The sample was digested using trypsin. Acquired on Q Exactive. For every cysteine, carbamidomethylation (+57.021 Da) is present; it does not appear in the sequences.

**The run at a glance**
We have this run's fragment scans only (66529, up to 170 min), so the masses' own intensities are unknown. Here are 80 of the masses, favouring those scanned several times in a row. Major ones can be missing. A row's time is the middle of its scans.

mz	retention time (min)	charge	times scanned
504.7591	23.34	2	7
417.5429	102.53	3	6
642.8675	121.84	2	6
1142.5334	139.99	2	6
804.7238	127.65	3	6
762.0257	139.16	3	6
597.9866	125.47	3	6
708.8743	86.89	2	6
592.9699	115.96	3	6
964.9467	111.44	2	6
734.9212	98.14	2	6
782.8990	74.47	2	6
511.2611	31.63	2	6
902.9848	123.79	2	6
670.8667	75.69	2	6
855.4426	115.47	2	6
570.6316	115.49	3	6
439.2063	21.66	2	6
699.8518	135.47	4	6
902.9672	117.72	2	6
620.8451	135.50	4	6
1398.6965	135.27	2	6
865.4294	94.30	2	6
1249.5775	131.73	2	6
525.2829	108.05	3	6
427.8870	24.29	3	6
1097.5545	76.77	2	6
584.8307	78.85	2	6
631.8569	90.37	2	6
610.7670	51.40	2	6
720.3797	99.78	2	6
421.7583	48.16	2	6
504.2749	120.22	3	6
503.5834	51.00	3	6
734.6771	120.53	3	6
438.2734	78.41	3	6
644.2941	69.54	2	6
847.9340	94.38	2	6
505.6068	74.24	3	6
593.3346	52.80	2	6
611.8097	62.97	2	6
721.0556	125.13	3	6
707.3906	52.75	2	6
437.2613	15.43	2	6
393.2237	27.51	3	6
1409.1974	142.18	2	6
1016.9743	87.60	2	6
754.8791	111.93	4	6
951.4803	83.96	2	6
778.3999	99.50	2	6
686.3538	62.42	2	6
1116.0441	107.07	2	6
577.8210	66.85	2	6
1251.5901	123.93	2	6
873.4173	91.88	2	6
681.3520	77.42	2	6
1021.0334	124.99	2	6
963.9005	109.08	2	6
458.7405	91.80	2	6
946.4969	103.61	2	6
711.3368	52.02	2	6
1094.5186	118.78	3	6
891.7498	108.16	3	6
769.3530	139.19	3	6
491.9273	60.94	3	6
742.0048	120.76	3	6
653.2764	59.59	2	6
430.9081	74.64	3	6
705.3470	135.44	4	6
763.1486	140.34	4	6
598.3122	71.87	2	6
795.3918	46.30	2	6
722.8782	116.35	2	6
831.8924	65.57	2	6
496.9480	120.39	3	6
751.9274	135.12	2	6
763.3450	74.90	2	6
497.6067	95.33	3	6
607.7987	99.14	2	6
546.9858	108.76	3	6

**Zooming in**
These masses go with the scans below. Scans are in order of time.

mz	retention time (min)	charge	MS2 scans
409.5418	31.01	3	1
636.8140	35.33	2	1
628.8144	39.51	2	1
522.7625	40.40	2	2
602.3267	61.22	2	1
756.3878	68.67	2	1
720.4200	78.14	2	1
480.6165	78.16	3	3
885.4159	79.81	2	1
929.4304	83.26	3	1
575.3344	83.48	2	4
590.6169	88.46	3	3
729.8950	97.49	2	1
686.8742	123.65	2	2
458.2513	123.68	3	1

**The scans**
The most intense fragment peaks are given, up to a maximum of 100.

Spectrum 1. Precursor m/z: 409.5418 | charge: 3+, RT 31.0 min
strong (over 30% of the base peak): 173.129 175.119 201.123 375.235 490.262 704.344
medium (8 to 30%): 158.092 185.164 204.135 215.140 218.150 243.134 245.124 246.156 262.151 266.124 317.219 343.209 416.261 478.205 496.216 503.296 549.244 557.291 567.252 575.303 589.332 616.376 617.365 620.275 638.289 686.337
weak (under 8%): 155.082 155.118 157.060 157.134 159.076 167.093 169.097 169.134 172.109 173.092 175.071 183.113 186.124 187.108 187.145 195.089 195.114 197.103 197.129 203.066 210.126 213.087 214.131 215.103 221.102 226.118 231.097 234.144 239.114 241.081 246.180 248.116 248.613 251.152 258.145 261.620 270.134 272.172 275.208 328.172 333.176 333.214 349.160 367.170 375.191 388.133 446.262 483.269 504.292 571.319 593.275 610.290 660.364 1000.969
Best hit: AGHTEAAVDISR (very high)
Peak assignments: 490.262: y4; 175.119: y1; 375.235: y3; 201.123: internal-IS; 173.129: internal-IS-CO; 638.289: b7; 567.252: b6; 262.151: y2; 589.332: y5; 496.216: b5; 245.124: y2-NH3; 620.275: b7-H2O; 266.124: b3; 549.244: b6-H2O; 158.092: y1-NH3; 478.205: b5-H2O; 610.290: a7; 187.108: internal-VD-CO; 367.170: b4; 660.364: y6; 213.087: internal-TE-H2O; 183.113: internal-IS-H2O; 239.114: internal-HT; 195.089: internal-GH; 571.319: y5-H2O; 215.103: internal-VD; 248.613: b5^2+; 221.102: internal-HT-H2O; 231.097: internal-TE; 349.160: b4-H2O; 248.116: b3-H2O; 167.093: internal-GH-CO

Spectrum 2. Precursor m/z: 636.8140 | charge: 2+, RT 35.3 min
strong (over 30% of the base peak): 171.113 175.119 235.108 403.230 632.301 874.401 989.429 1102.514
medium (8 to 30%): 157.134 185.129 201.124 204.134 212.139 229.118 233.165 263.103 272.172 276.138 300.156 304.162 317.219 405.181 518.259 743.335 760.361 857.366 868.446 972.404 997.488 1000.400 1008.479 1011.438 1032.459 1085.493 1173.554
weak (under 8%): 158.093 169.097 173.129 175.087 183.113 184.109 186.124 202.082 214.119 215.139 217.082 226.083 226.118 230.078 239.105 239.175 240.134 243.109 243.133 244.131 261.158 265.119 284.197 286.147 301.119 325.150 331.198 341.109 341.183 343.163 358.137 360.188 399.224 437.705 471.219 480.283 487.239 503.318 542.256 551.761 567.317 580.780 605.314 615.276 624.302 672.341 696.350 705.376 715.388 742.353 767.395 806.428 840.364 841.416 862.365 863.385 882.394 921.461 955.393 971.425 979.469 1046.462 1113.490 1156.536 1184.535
Best hit: M(+15.99)KETSEAYLGK (high)
Peak assignments: 204.134: y2; 997.488: y9; 868.446: y8; 212.139: b2-CH4SO; 317.219: y3; 276.138: b2; 405.181: b3; 341.183: b3-CH4SO; 186.124: y2-H2O; 979.469: y9-H2O; 767.395: y7; 480.283: y4

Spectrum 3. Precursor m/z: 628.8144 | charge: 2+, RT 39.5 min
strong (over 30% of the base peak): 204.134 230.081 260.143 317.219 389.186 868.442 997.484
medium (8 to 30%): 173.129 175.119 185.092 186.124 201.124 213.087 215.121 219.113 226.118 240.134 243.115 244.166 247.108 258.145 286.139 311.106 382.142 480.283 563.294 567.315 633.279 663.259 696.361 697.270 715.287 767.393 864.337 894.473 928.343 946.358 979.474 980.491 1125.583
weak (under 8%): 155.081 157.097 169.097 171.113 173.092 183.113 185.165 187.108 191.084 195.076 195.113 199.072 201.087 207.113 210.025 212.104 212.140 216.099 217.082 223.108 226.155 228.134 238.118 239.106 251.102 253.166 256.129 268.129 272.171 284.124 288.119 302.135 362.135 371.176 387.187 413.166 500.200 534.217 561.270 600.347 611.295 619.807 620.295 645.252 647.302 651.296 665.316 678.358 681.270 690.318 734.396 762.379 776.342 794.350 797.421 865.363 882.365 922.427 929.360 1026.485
Compared with scan 2, the neutral mass is about 16.00 Da lighter. Shared peaks include scan 2's y2, y3, y4, y7, y8 and y9. Moved by the same mass: scan 2's b2 to 260.143, b3 to 389.186.
Best hit: MKETSEAYLGK (very high)
Peak assignments: 997.484: y9; 868.442: y8; 204.134: y2; 389.186: b3; 260.143: b2; 317.219: y3; 767.393: y7; 979.474: y9-H2O; 563.294: y10^2+; 1125.583: y10; 480.283: y4; 186.124: y2-H2O; 243.115: b2-NH3; 371.176: b3-H2O; 619.807: prec-H2O^2+; 187.108: y2-NH3; 288.119: internal-SEA; 620.295: prec-NH3^2+

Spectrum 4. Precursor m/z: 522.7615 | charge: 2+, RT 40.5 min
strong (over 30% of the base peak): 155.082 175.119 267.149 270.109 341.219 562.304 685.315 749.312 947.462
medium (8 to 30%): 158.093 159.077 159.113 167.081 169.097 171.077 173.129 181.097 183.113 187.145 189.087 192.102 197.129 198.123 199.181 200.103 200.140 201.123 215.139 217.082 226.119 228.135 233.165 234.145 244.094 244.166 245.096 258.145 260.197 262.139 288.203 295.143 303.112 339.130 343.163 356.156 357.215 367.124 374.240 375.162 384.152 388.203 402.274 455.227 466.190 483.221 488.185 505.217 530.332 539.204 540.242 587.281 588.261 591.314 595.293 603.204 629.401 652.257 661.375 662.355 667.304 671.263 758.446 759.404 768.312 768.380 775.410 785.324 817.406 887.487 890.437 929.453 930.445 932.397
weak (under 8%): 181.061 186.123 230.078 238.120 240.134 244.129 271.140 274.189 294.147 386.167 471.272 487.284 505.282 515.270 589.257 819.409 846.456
Best hit: PGDNVGMNIK (very high)
Peak assignments: 947.462: y9; 562.304: y5; 270.109: b3; 155.082: b2; 384.152: b4; 260.197: y2; 374.240: y3; 303.112: internal-GMN; 775.410: y7; 890.437: y8; 367.124: b4-NH3; 661.375: y6; 483.221: b5; 785.324: b8; 455.227: a5; 930.445: y9-NH3; 357.215: y3-NH3; 929.453: y9-H2O; 540.242: b6; 466.190: b5-NH3; 356.156: a4; 271.140: internal-NVG; 505.282: y4; 386.167: internal-GDNV

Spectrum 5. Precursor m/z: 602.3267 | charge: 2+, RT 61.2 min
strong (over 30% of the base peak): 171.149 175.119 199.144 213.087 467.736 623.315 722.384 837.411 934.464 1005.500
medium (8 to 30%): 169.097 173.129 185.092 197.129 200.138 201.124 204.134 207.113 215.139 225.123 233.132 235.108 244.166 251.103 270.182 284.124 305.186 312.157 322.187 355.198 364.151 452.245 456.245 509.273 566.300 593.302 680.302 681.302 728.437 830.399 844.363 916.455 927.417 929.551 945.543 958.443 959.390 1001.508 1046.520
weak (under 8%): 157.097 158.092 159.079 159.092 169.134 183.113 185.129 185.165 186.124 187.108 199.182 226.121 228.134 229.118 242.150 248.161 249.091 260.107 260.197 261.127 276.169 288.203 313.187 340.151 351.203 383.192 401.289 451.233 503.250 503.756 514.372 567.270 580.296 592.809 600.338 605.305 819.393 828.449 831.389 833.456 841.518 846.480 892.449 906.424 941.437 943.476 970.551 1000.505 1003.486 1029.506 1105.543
Best hit: VVAPDVGGGFGTK (very high)
Peak assignments: 199.144: b2; 171.149: a2; 934.464: y10; 623.315: y7; 722.384: y8; 1005.500: y11; 467.736: y10^2+; 837.411: y9; 213.087: internal-PD; 185.092: internal-PD-CO; 270.182: b3; 284.124: internal-APD; 566.300: y6; 312.157: internal-PDV; 916.455: y10-H2O; 169.097: internal-AP; 305.186: y3; 509.273: y5; 503.756: y11^2+ iso1; 819.393: y9-H2O; 248.161: y2; 605.305: y7-H2O; 503.250: y11^2+; 157.097: internal-VG; 383.192: internal-VAPD

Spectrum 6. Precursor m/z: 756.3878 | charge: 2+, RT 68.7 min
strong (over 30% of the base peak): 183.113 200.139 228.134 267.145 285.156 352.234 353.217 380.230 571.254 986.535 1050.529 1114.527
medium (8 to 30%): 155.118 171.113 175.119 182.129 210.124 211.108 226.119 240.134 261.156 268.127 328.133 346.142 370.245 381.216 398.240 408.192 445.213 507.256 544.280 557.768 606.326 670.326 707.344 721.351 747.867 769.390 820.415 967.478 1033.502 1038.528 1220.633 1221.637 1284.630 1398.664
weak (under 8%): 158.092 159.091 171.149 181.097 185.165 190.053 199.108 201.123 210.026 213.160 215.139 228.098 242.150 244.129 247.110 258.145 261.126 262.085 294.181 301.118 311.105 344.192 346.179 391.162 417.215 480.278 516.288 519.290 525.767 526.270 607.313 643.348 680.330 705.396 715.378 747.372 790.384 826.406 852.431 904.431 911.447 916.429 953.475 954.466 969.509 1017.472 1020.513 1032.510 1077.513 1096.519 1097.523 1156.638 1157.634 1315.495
Best hit: QVGIPTM(+15.99)VVFM(+31.99)NK (high)
Peak assignments: 285.156: b3; 1050.529: y9-CH4SO; 200.139: a2; 228.134: b2; 1114.527: y9; 267.145: b3-H2O; 380.230: b4-H2O; 571.254: y4; 211.108: b2-NH3; 445.213: internal-PTM(+15.99)V; 370.245: a4; 544.280: internal-PTM(+15.99)VV; 268.127: b3-NH3; 670.326: y5; 261.156: y2; 210.124: b2-H2O; 346.142: internal-PTM(+15.99); 398.240: b4; 1221.637: y11-CH4SO iso1; 1220.633: y11-CH4SO; 557.768: y9^2+; 171.113: internal-GI; 1284.630: y11; 381.216: b4-NH3; 769.390: y6; 328.133: internal-PTM(+15.99)-H2O; 747.867: prec-NH3^2+; 199.108: internal-PT; 852.431: y7-CH4SO; 916.429: y7; 1017.472: y8; 244.129: y2-NH3; 526.270: y9-CH4SO^2+ iso1; 953.475: y8-CH4SO; 747.372: prec-H2O^2+; 1097.523: y9-H2O iso1; 311.105: internal-FM(+31.99); 1096.519: y9-H2O; 525.767: y9-CH4SO^2+; 247.110: internal-M(+15.99)V; 181.097: internal-PT-H2O; 346.179: internal-M(+15.99)VV

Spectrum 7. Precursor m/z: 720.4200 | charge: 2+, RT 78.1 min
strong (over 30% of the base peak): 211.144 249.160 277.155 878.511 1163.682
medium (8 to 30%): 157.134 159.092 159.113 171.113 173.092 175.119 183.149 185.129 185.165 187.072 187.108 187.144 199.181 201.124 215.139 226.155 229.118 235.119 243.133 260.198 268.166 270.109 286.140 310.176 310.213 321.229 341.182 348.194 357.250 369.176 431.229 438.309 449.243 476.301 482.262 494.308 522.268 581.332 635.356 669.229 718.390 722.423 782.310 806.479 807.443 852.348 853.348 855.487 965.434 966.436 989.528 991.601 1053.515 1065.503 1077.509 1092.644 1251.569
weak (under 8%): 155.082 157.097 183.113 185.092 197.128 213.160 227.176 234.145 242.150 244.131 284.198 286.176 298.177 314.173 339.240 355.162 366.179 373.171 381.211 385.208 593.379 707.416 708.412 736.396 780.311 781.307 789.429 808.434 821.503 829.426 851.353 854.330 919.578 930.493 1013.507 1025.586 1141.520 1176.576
Best hit: YIATLGVEVHPLK (very high)
Peak assignments: 249.160: a2; 878.511: y8; 277.155: b2; 1163.682: y11; 357.250: y3; 431.229: b4-H2O; 1092.644: y10; 991.601: y9; 348.194: b3; 268.166: internal-IAT-H2O; 286.140: internal-GVE; 494.308: y4; 722.423: y6; 476.301: y4-H2O; 449.243: b4; 260.198: y2; 593.379: y5; 385.208: internal-GVEV; 339.240: y3-H2O; 366.179: internal-EVH; 286.176: internal-IAT

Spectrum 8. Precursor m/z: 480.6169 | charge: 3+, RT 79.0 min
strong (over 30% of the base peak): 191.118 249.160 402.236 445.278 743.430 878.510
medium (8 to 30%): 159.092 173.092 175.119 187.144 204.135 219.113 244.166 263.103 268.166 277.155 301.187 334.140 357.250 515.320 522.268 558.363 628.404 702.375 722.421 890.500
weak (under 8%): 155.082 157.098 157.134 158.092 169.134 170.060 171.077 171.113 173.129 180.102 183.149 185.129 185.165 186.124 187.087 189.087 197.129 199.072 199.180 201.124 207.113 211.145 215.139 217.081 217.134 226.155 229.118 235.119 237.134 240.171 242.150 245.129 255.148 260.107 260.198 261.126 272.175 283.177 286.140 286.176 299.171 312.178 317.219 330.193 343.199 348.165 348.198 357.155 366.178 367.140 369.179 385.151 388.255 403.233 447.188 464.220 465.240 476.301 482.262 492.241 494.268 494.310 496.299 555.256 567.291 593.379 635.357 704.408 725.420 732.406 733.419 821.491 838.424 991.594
The same neutral mass as scan 7, in a different charge state. The peaks in common include that scan's b2, y2, y3, y4, y5, y6, y8 and y9.
Best hit: YIATLGVEVHPLK (very high)
Peak assignments: 249.160: a2; 878.510: y8; 357.250: y3; 722.421: y6; 277.155: b2; 268.166: internal-IAT-H2O; 366.178: internal-EVH; 991.594: y9; 593.379: y5; 476.301: y4-H2O; 821.491: y7; 260.198: y2; 494.310: y4; 704.408: y6-H2O; 343.199: internal-ATLG; 286.140: internal-GVE; 496.299: y9^2+; 286.176: internal-IAT; 348.165: internal-EVH-H2O

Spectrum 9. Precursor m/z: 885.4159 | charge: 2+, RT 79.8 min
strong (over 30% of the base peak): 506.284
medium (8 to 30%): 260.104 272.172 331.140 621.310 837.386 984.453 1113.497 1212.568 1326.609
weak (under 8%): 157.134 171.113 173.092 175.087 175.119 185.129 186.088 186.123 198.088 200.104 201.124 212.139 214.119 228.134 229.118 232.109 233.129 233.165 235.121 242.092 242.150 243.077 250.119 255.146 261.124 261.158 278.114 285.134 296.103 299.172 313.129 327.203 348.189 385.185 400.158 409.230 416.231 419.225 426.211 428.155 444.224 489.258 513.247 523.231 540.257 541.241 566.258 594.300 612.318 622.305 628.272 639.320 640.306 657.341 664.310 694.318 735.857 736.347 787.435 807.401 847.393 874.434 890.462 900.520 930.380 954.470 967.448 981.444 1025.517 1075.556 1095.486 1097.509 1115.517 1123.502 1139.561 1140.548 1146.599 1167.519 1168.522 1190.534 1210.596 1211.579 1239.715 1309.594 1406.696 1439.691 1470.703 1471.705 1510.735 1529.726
Best hit: GW(+15.99)ALNVEFTDDPHPR (moderate)
Peak assignments: 506.284: y4; 1113.497: y9; 331.140: b3; 260.104: b2; 984.453: y8; 1326.609: y11; 272.172: y2; 1212.568: y10; 621.310: y5; 837.386: y7; 313.129: b3-H2O; 1439.691: y12; 299.172: internal-ALN; 175.119: y1; 541.241: b5-NH3; 228.134: internal-LN; 1095.486: y9-H2O; 255.146: y2-NH3; 235.121: internal-PH; 185.129: internal-AL; 1309.594: y11-NH3; 489.258: y4-NH3; 186.123: internal-NV-CO; 232.109: a2; 640.306: b6-NH3; 242.092: b2-H2O; 214.119: internal-NV; 540.257: b5-H2O; 157.134: internal-AL-CO; 1510.735: y13; 657.341: b6; 444.224: b4; 409.230: y3; 229.118: internal-VE; 201.124: internal-VE-CO; 639.320: b6-H2O; 416.231: a4; 327.203: internal-LNV; 426.211: b4-H2O

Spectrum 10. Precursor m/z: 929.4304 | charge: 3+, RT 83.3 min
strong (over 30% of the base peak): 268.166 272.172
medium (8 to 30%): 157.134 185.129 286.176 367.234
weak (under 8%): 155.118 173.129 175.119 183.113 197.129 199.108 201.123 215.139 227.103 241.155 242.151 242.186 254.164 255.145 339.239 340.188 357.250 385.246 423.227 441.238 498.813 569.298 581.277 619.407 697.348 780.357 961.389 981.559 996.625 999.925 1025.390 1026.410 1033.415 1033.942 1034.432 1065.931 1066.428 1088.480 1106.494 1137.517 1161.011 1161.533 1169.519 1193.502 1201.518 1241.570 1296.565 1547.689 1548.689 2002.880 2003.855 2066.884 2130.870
Best hit: ALTVPELTQQM(+15.99)FDAKNM(+31.99)MCAADPR (very low); else ALTVPELTQQM(+15.99)FDAKNMM(+31.99)CAADPR (very low)
The fragments leave the site open.
Peak assignments, assuming the first: 272.172: y2; 268.166: b3-H2O; 286.176: b3; 185.129: b2; 367.234: b4-H2O; 157.134: a2; 175.119: y1; 1169.519: y20-CH4SO^2+; 227.103: internal-PE; 1201.518: y20^2+; 173.129: internal-TV-CO; 340.188: internal-PEL; 255.145: y2-NH3; 199.108: internal-PE-CO; 197.129: internal-VP; 215.139: internal-LT; 201.123: internal-TV; 441.238: internal-PELT; 254.164: y2-H2O; 357.250: a4; 697.348: internal-PELTQQ; 385.246: b4; 183.113: internal-TV-H2O; 1088.480: y18^2+

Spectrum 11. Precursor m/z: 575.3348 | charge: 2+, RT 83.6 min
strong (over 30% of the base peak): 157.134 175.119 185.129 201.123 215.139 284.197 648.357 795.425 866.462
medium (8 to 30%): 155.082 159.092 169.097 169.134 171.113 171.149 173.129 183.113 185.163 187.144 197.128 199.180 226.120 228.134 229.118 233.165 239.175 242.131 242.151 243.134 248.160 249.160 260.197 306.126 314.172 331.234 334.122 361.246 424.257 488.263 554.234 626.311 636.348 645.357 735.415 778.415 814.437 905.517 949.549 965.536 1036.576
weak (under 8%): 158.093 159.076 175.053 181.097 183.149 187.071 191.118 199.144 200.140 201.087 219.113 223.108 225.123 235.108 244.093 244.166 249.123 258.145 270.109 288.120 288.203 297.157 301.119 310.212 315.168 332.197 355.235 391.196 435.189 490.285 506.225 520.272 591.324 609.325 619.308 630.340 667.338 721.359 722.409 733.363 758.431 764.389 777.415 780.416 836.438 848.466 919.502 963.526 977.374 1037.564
Best hit: LAVAFGTEITK (very high)
Peak assignments: 185.129: b2; 866.462: y8; 795.425: y7; 157.134: a2; 648.357: y6; 284.197: b3; 965.536: y9; 248.160: y2; 361.246: y3; 1036.576: y10; 242.151: internal-AVA; 435.189: internal-FGTE; 777.415: y7-H2O; 355.235: b4; 270.109: internal-GTE-H2O; 490.285: y4; 288.120: internal-GTE; 630.340: y6-H2O

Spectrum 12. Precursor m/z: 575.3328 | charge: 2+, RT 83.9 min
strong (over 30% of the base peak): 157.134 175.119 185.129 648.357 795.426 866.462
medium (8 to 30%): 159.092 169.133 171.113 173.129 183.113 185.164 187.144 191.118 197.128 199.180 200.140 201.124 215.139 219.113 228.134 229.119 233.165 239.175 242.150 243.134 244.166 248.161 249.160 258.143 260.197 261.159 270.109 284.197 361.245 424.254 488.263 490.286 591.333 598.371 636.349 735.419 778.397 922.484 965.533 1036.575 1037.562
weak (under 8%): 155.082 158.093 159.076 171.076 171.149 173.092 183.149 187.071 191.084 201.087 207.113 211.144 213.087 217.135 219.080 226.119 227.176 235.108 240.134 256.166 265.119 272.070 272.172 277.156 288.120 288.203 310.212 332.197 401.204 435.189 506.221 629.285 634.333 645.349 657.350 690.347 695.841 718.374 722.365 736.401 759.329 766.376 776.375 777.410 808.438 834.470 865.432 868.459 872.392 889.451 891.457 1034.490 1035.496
Same precursor as scan 11 and at about the same time. Shared peaks include scan 11's y2, y3, y4, y6, y7, y8, y9 and y10.
Best hit: LAVAFGTEITK (very high)
Peak assignments: 185.129: b2; 157.134: a2; 866.462: y8; 795.426: y7; 648.357: y6; 284.197: b3; 965.533: y9; 248.161: y2; 1036.575: y10; 361.245: y3; 242.150: internal-AVA; 591.333: y5; 270.109: internal-GTE-H2O; 778.397: y7-NH3; 490.286: y4; 435.189: internal-FGTE; 288.120: internal-GTE; 777.410: y7-H2O; 401.204: internal-GTEI

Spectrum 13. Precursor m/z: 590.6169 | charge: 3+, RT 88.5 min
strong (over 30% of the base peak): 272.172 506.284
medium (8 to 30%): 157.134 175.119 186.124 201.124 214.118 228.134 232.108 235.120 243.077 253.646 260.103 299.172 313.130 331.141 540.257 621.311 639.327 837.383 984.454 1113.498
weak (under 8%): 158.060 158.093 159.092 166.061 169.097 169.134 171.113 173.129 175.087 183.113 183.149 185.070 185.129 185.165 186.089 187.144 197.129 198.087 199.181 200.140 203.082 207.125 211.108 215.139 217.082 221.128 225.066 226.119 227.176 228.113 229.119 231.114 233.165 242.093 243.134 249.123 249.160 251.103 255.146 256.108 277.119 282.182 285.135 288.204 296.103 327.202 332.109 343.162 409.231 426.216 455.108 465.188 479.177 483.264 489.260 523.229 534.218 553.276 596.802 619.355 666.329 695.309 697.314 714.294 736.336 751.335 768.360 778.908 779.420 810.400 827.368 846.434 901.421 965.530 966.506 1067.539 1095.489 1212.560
Best hit: GW(+15.99)ALNVEFTDDPHPR (moderate)
Peak assignments: 506.284: y4; 272.172: y2; 984.454: y8; 260.103: b2; 837.383: y7; 1113.498: y9; 186.124: internal-NV-CO; 175.119: y1; 331.141: b3; 228.134: internal-LN; 253.646: y4^2+; 299.172: internal-ALN; 232.108: a2; 313.130: b3-H2O; 540.257: b5-H2O; 621.311: y5; 201.124: internal-VE-CO; 214.118: internal-NV; 157.134: internal-AL-CO; 639.327: b6-H2O; 235.120: internal-PH; 736.336: y6; 249.123: internal-FT; 242.093: b2-H2O; 185.129: internal-AL; 343.162: internal-NVE; 255.146: y2-NH3; 409.231: y3; 229.119: internal-VE; 159.092: immonium W; 489.260: y4-NH3; 1212.560: y10; 231.114: internal-FT-H2O; 221.128: internal-FT-CO; 1095.489: y9-H2O; 332.109: internal-TDD; 426.216: b4-H2O; 217.082: internal-TD; 200.140: internal-LN-CO; 327.202: internal-LNV; 277.119: internal-EF; 479.177: internal-FTDD; 211.108: internal-VE-H2O; 207.125: internal-PH-CO; 158.093: y1-NH3

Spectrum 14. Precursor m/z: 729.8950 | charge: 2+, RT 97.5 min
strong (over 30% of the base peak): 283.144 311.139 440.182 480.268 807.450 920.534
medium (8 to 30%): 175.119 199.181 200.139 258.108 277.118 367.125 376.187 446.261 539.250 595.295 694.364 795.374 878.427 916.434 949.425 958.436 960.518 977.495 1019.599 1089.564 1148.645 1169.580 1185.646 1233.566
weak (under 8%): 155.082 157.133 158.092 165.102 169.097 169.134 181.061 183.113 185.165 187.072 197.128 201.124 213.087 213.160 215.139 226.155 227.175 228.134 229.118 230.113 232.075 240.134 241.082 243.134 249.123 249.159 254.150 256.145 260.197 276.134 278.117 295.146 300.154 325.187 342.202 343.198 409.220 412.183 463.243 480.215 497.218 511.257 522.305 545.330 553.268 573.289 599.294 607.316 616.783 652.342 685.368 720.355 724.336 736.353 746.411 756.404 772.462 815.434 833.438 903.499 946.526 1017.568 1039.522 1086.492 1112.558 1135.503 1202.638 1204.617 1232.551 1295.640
Best hit: FYEVILVDPAHR (very high)
Peak assignments: 480.268: y4; 283.144: a2; 440.182: b3; 311.139: b2; 807.450: y7; 920.534: y8; 175.119: y1; 694.364: y6; 595.295: y5; 1019.599: y9; 539.250: b4; 1148.645: y10; 201.124: internal-EV-CO; 229.118: internal-EV; 511.257: a4; 169.097: internal-PA; 463.243: y4-NH3; 903.499: y8-NH3; 342.202: internal-EVI; 185.165: internal-VI-CO; 213.160: internal-VI; 213.087: internal-DP; 158.092: y1-NH3; 412.183: a3
Probable co-eluting peptide: LIFQYASFNNSR (2+, m/z 730.38): 227.175: b2; 724.336: y6; 795.374: y7; 958.436: y8; 1086.492: y9; 1233.566: y10

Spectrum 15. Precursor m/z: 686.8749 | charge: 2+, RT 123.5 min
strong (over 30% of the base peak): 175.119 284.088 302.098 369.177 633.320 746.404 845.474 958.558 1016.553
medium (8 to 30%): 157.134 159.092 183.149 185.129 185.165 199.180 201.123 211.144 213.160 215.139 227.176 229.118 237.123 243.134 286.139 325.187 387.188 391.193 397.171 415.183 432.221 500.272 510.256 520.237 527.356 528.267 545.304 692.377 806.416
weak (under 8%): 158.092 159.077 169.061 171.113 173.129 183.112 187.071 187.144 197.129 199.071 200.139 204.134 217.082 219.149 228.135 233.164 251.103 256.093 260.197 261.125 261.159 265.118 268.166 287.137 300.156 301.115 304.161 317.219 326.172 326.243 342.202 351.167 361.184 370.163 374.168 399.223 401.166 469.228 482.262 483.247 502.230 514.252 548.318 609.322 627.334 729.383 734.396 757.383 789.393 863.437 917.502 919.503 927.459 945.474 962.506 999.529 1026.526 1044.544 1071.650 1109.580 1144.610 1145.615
Best hit: EGDILVLIESER (very high)
Peak assignments: 845.474: y7; 746.404: y6; 958.558: y8; 633.320: y5; 302.098: b3; 284.088: b3-H2O; 175.119: y1; 397.171: b4-H2O; 520.237: y4; 387.188: a4; 415.183: b4; 199.180: internal-IL-CO; 391.193: y3; 201.123: internal-DI-CO; 510.256: b5-H2O; 227.176: internal-IL; 528.267: b5; 243.134: internal-IE; 215.139: internal-IE-CO; 213.160: internal-LV; 185.165: internal-LV-CO; 500.272: a5; 286.139: internal-GDI; 229.118: internal-DI; 326.243: internal-ILV; 627.334: b6; 1071.650: y9; 169.061: b2-H2O; 374.168: y3-NH3; 399.223: internal-GDIL; 158.092: y1-NH3; 187.071: b2; 609.322: b6-H2O; 159.077: a2; 304.161: y2; 217.082: internal-ES; 342.202: internal-DIL; 502.230: y4-H2O; 729.383: y6-NH3; 199.071: internal-ES-H2O; 287.137: y2-NH3

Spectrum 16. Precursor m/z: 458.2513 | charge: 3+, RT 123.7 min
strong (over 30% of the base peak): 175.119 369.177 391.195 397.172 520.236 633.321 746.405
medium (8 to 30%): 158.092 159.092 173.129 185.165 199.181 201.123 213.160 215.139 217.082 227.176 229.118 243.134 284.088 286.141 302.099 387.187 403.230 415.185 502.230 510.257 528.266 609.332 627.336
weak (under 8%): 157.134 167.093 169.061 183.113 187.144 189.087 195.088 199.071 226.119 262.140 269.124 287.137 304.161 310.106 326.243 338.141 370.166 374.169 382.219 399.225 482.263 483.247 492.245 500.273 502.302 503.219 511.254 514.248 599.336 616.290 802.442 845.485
Same neutral mass as scan 15, at another charge and at about the same time. Recurring here: that scan's b5, b6, y1, y2, y3, y4, y5 and y6.
Best hit: EGDILVLIESER (very high)
Peak assignments: 520.236: y4; 633.321: y5; 175.119: y1; 391.195: y3; 746.405: y6; 397.172: b4-H2O; 415.185: b4; 528.266: b5; 302.099: b3; 510.257: b5-H2O; 199.181: internal-IL-CO; 201.123: internal-DI-CO; 502.230: y4-H2O; 227.176: internal-IL; 387.187: a4; 185.165: internal-LV-CO; 215.139: internal-IE-CO; 213.160: internal-LV; 243.134: internal-IE; 627.336: b6; 286.141: internal-GDI; 284.088: b3-H2O; 229.118: internal-DI; 217.082: internal-ES; 158.092: y1-NH3; 500.273: a5; 599.336: a6; 287.137: y2-NH3; 189.087: internal-ES-CO; 374.169: y3-NH3; 199.071: internal-ES-H2O; 326.243: internal-ILV; 616.290: y5-NH3; 399.225: internal-GDIL; 304.161: y2; 169.061: b2-H2O

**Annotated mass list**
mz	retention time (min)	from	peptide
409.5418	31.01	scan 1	AGHTEAAVDISR
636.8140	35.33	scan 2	M(+15.99)KETSEAYLGK
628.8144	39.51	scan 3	MKETSEAYLGK
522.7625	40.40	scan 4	PGDNVGMNIK
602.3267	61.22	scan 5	VVAPDVGGGFGTK
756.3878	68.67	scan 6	QVGIPTM(+15.99)VVFM(+31.99)NK
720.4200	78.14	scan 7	YIATLGVEVHPLK
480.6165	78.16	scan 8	YIATLGVEVHPLK
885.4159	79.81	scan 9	GW(+15.99)ALNVEFTDDPHPR (uncertain)
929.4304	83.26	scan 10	ALTVPELTQQM(+15.99)FDAKNM(+31.99)MCAADPR (only a guess)
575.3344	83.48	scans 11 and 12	LAVAFGTEITK
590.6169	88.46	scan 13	GW(+15.99)ALNVEFTDDPHPR (uncertain)
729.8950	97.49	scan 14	FYEVILVDPAHR
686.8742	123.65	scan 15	EGDILVLIESER
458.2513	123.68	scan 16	EGDILVLIESER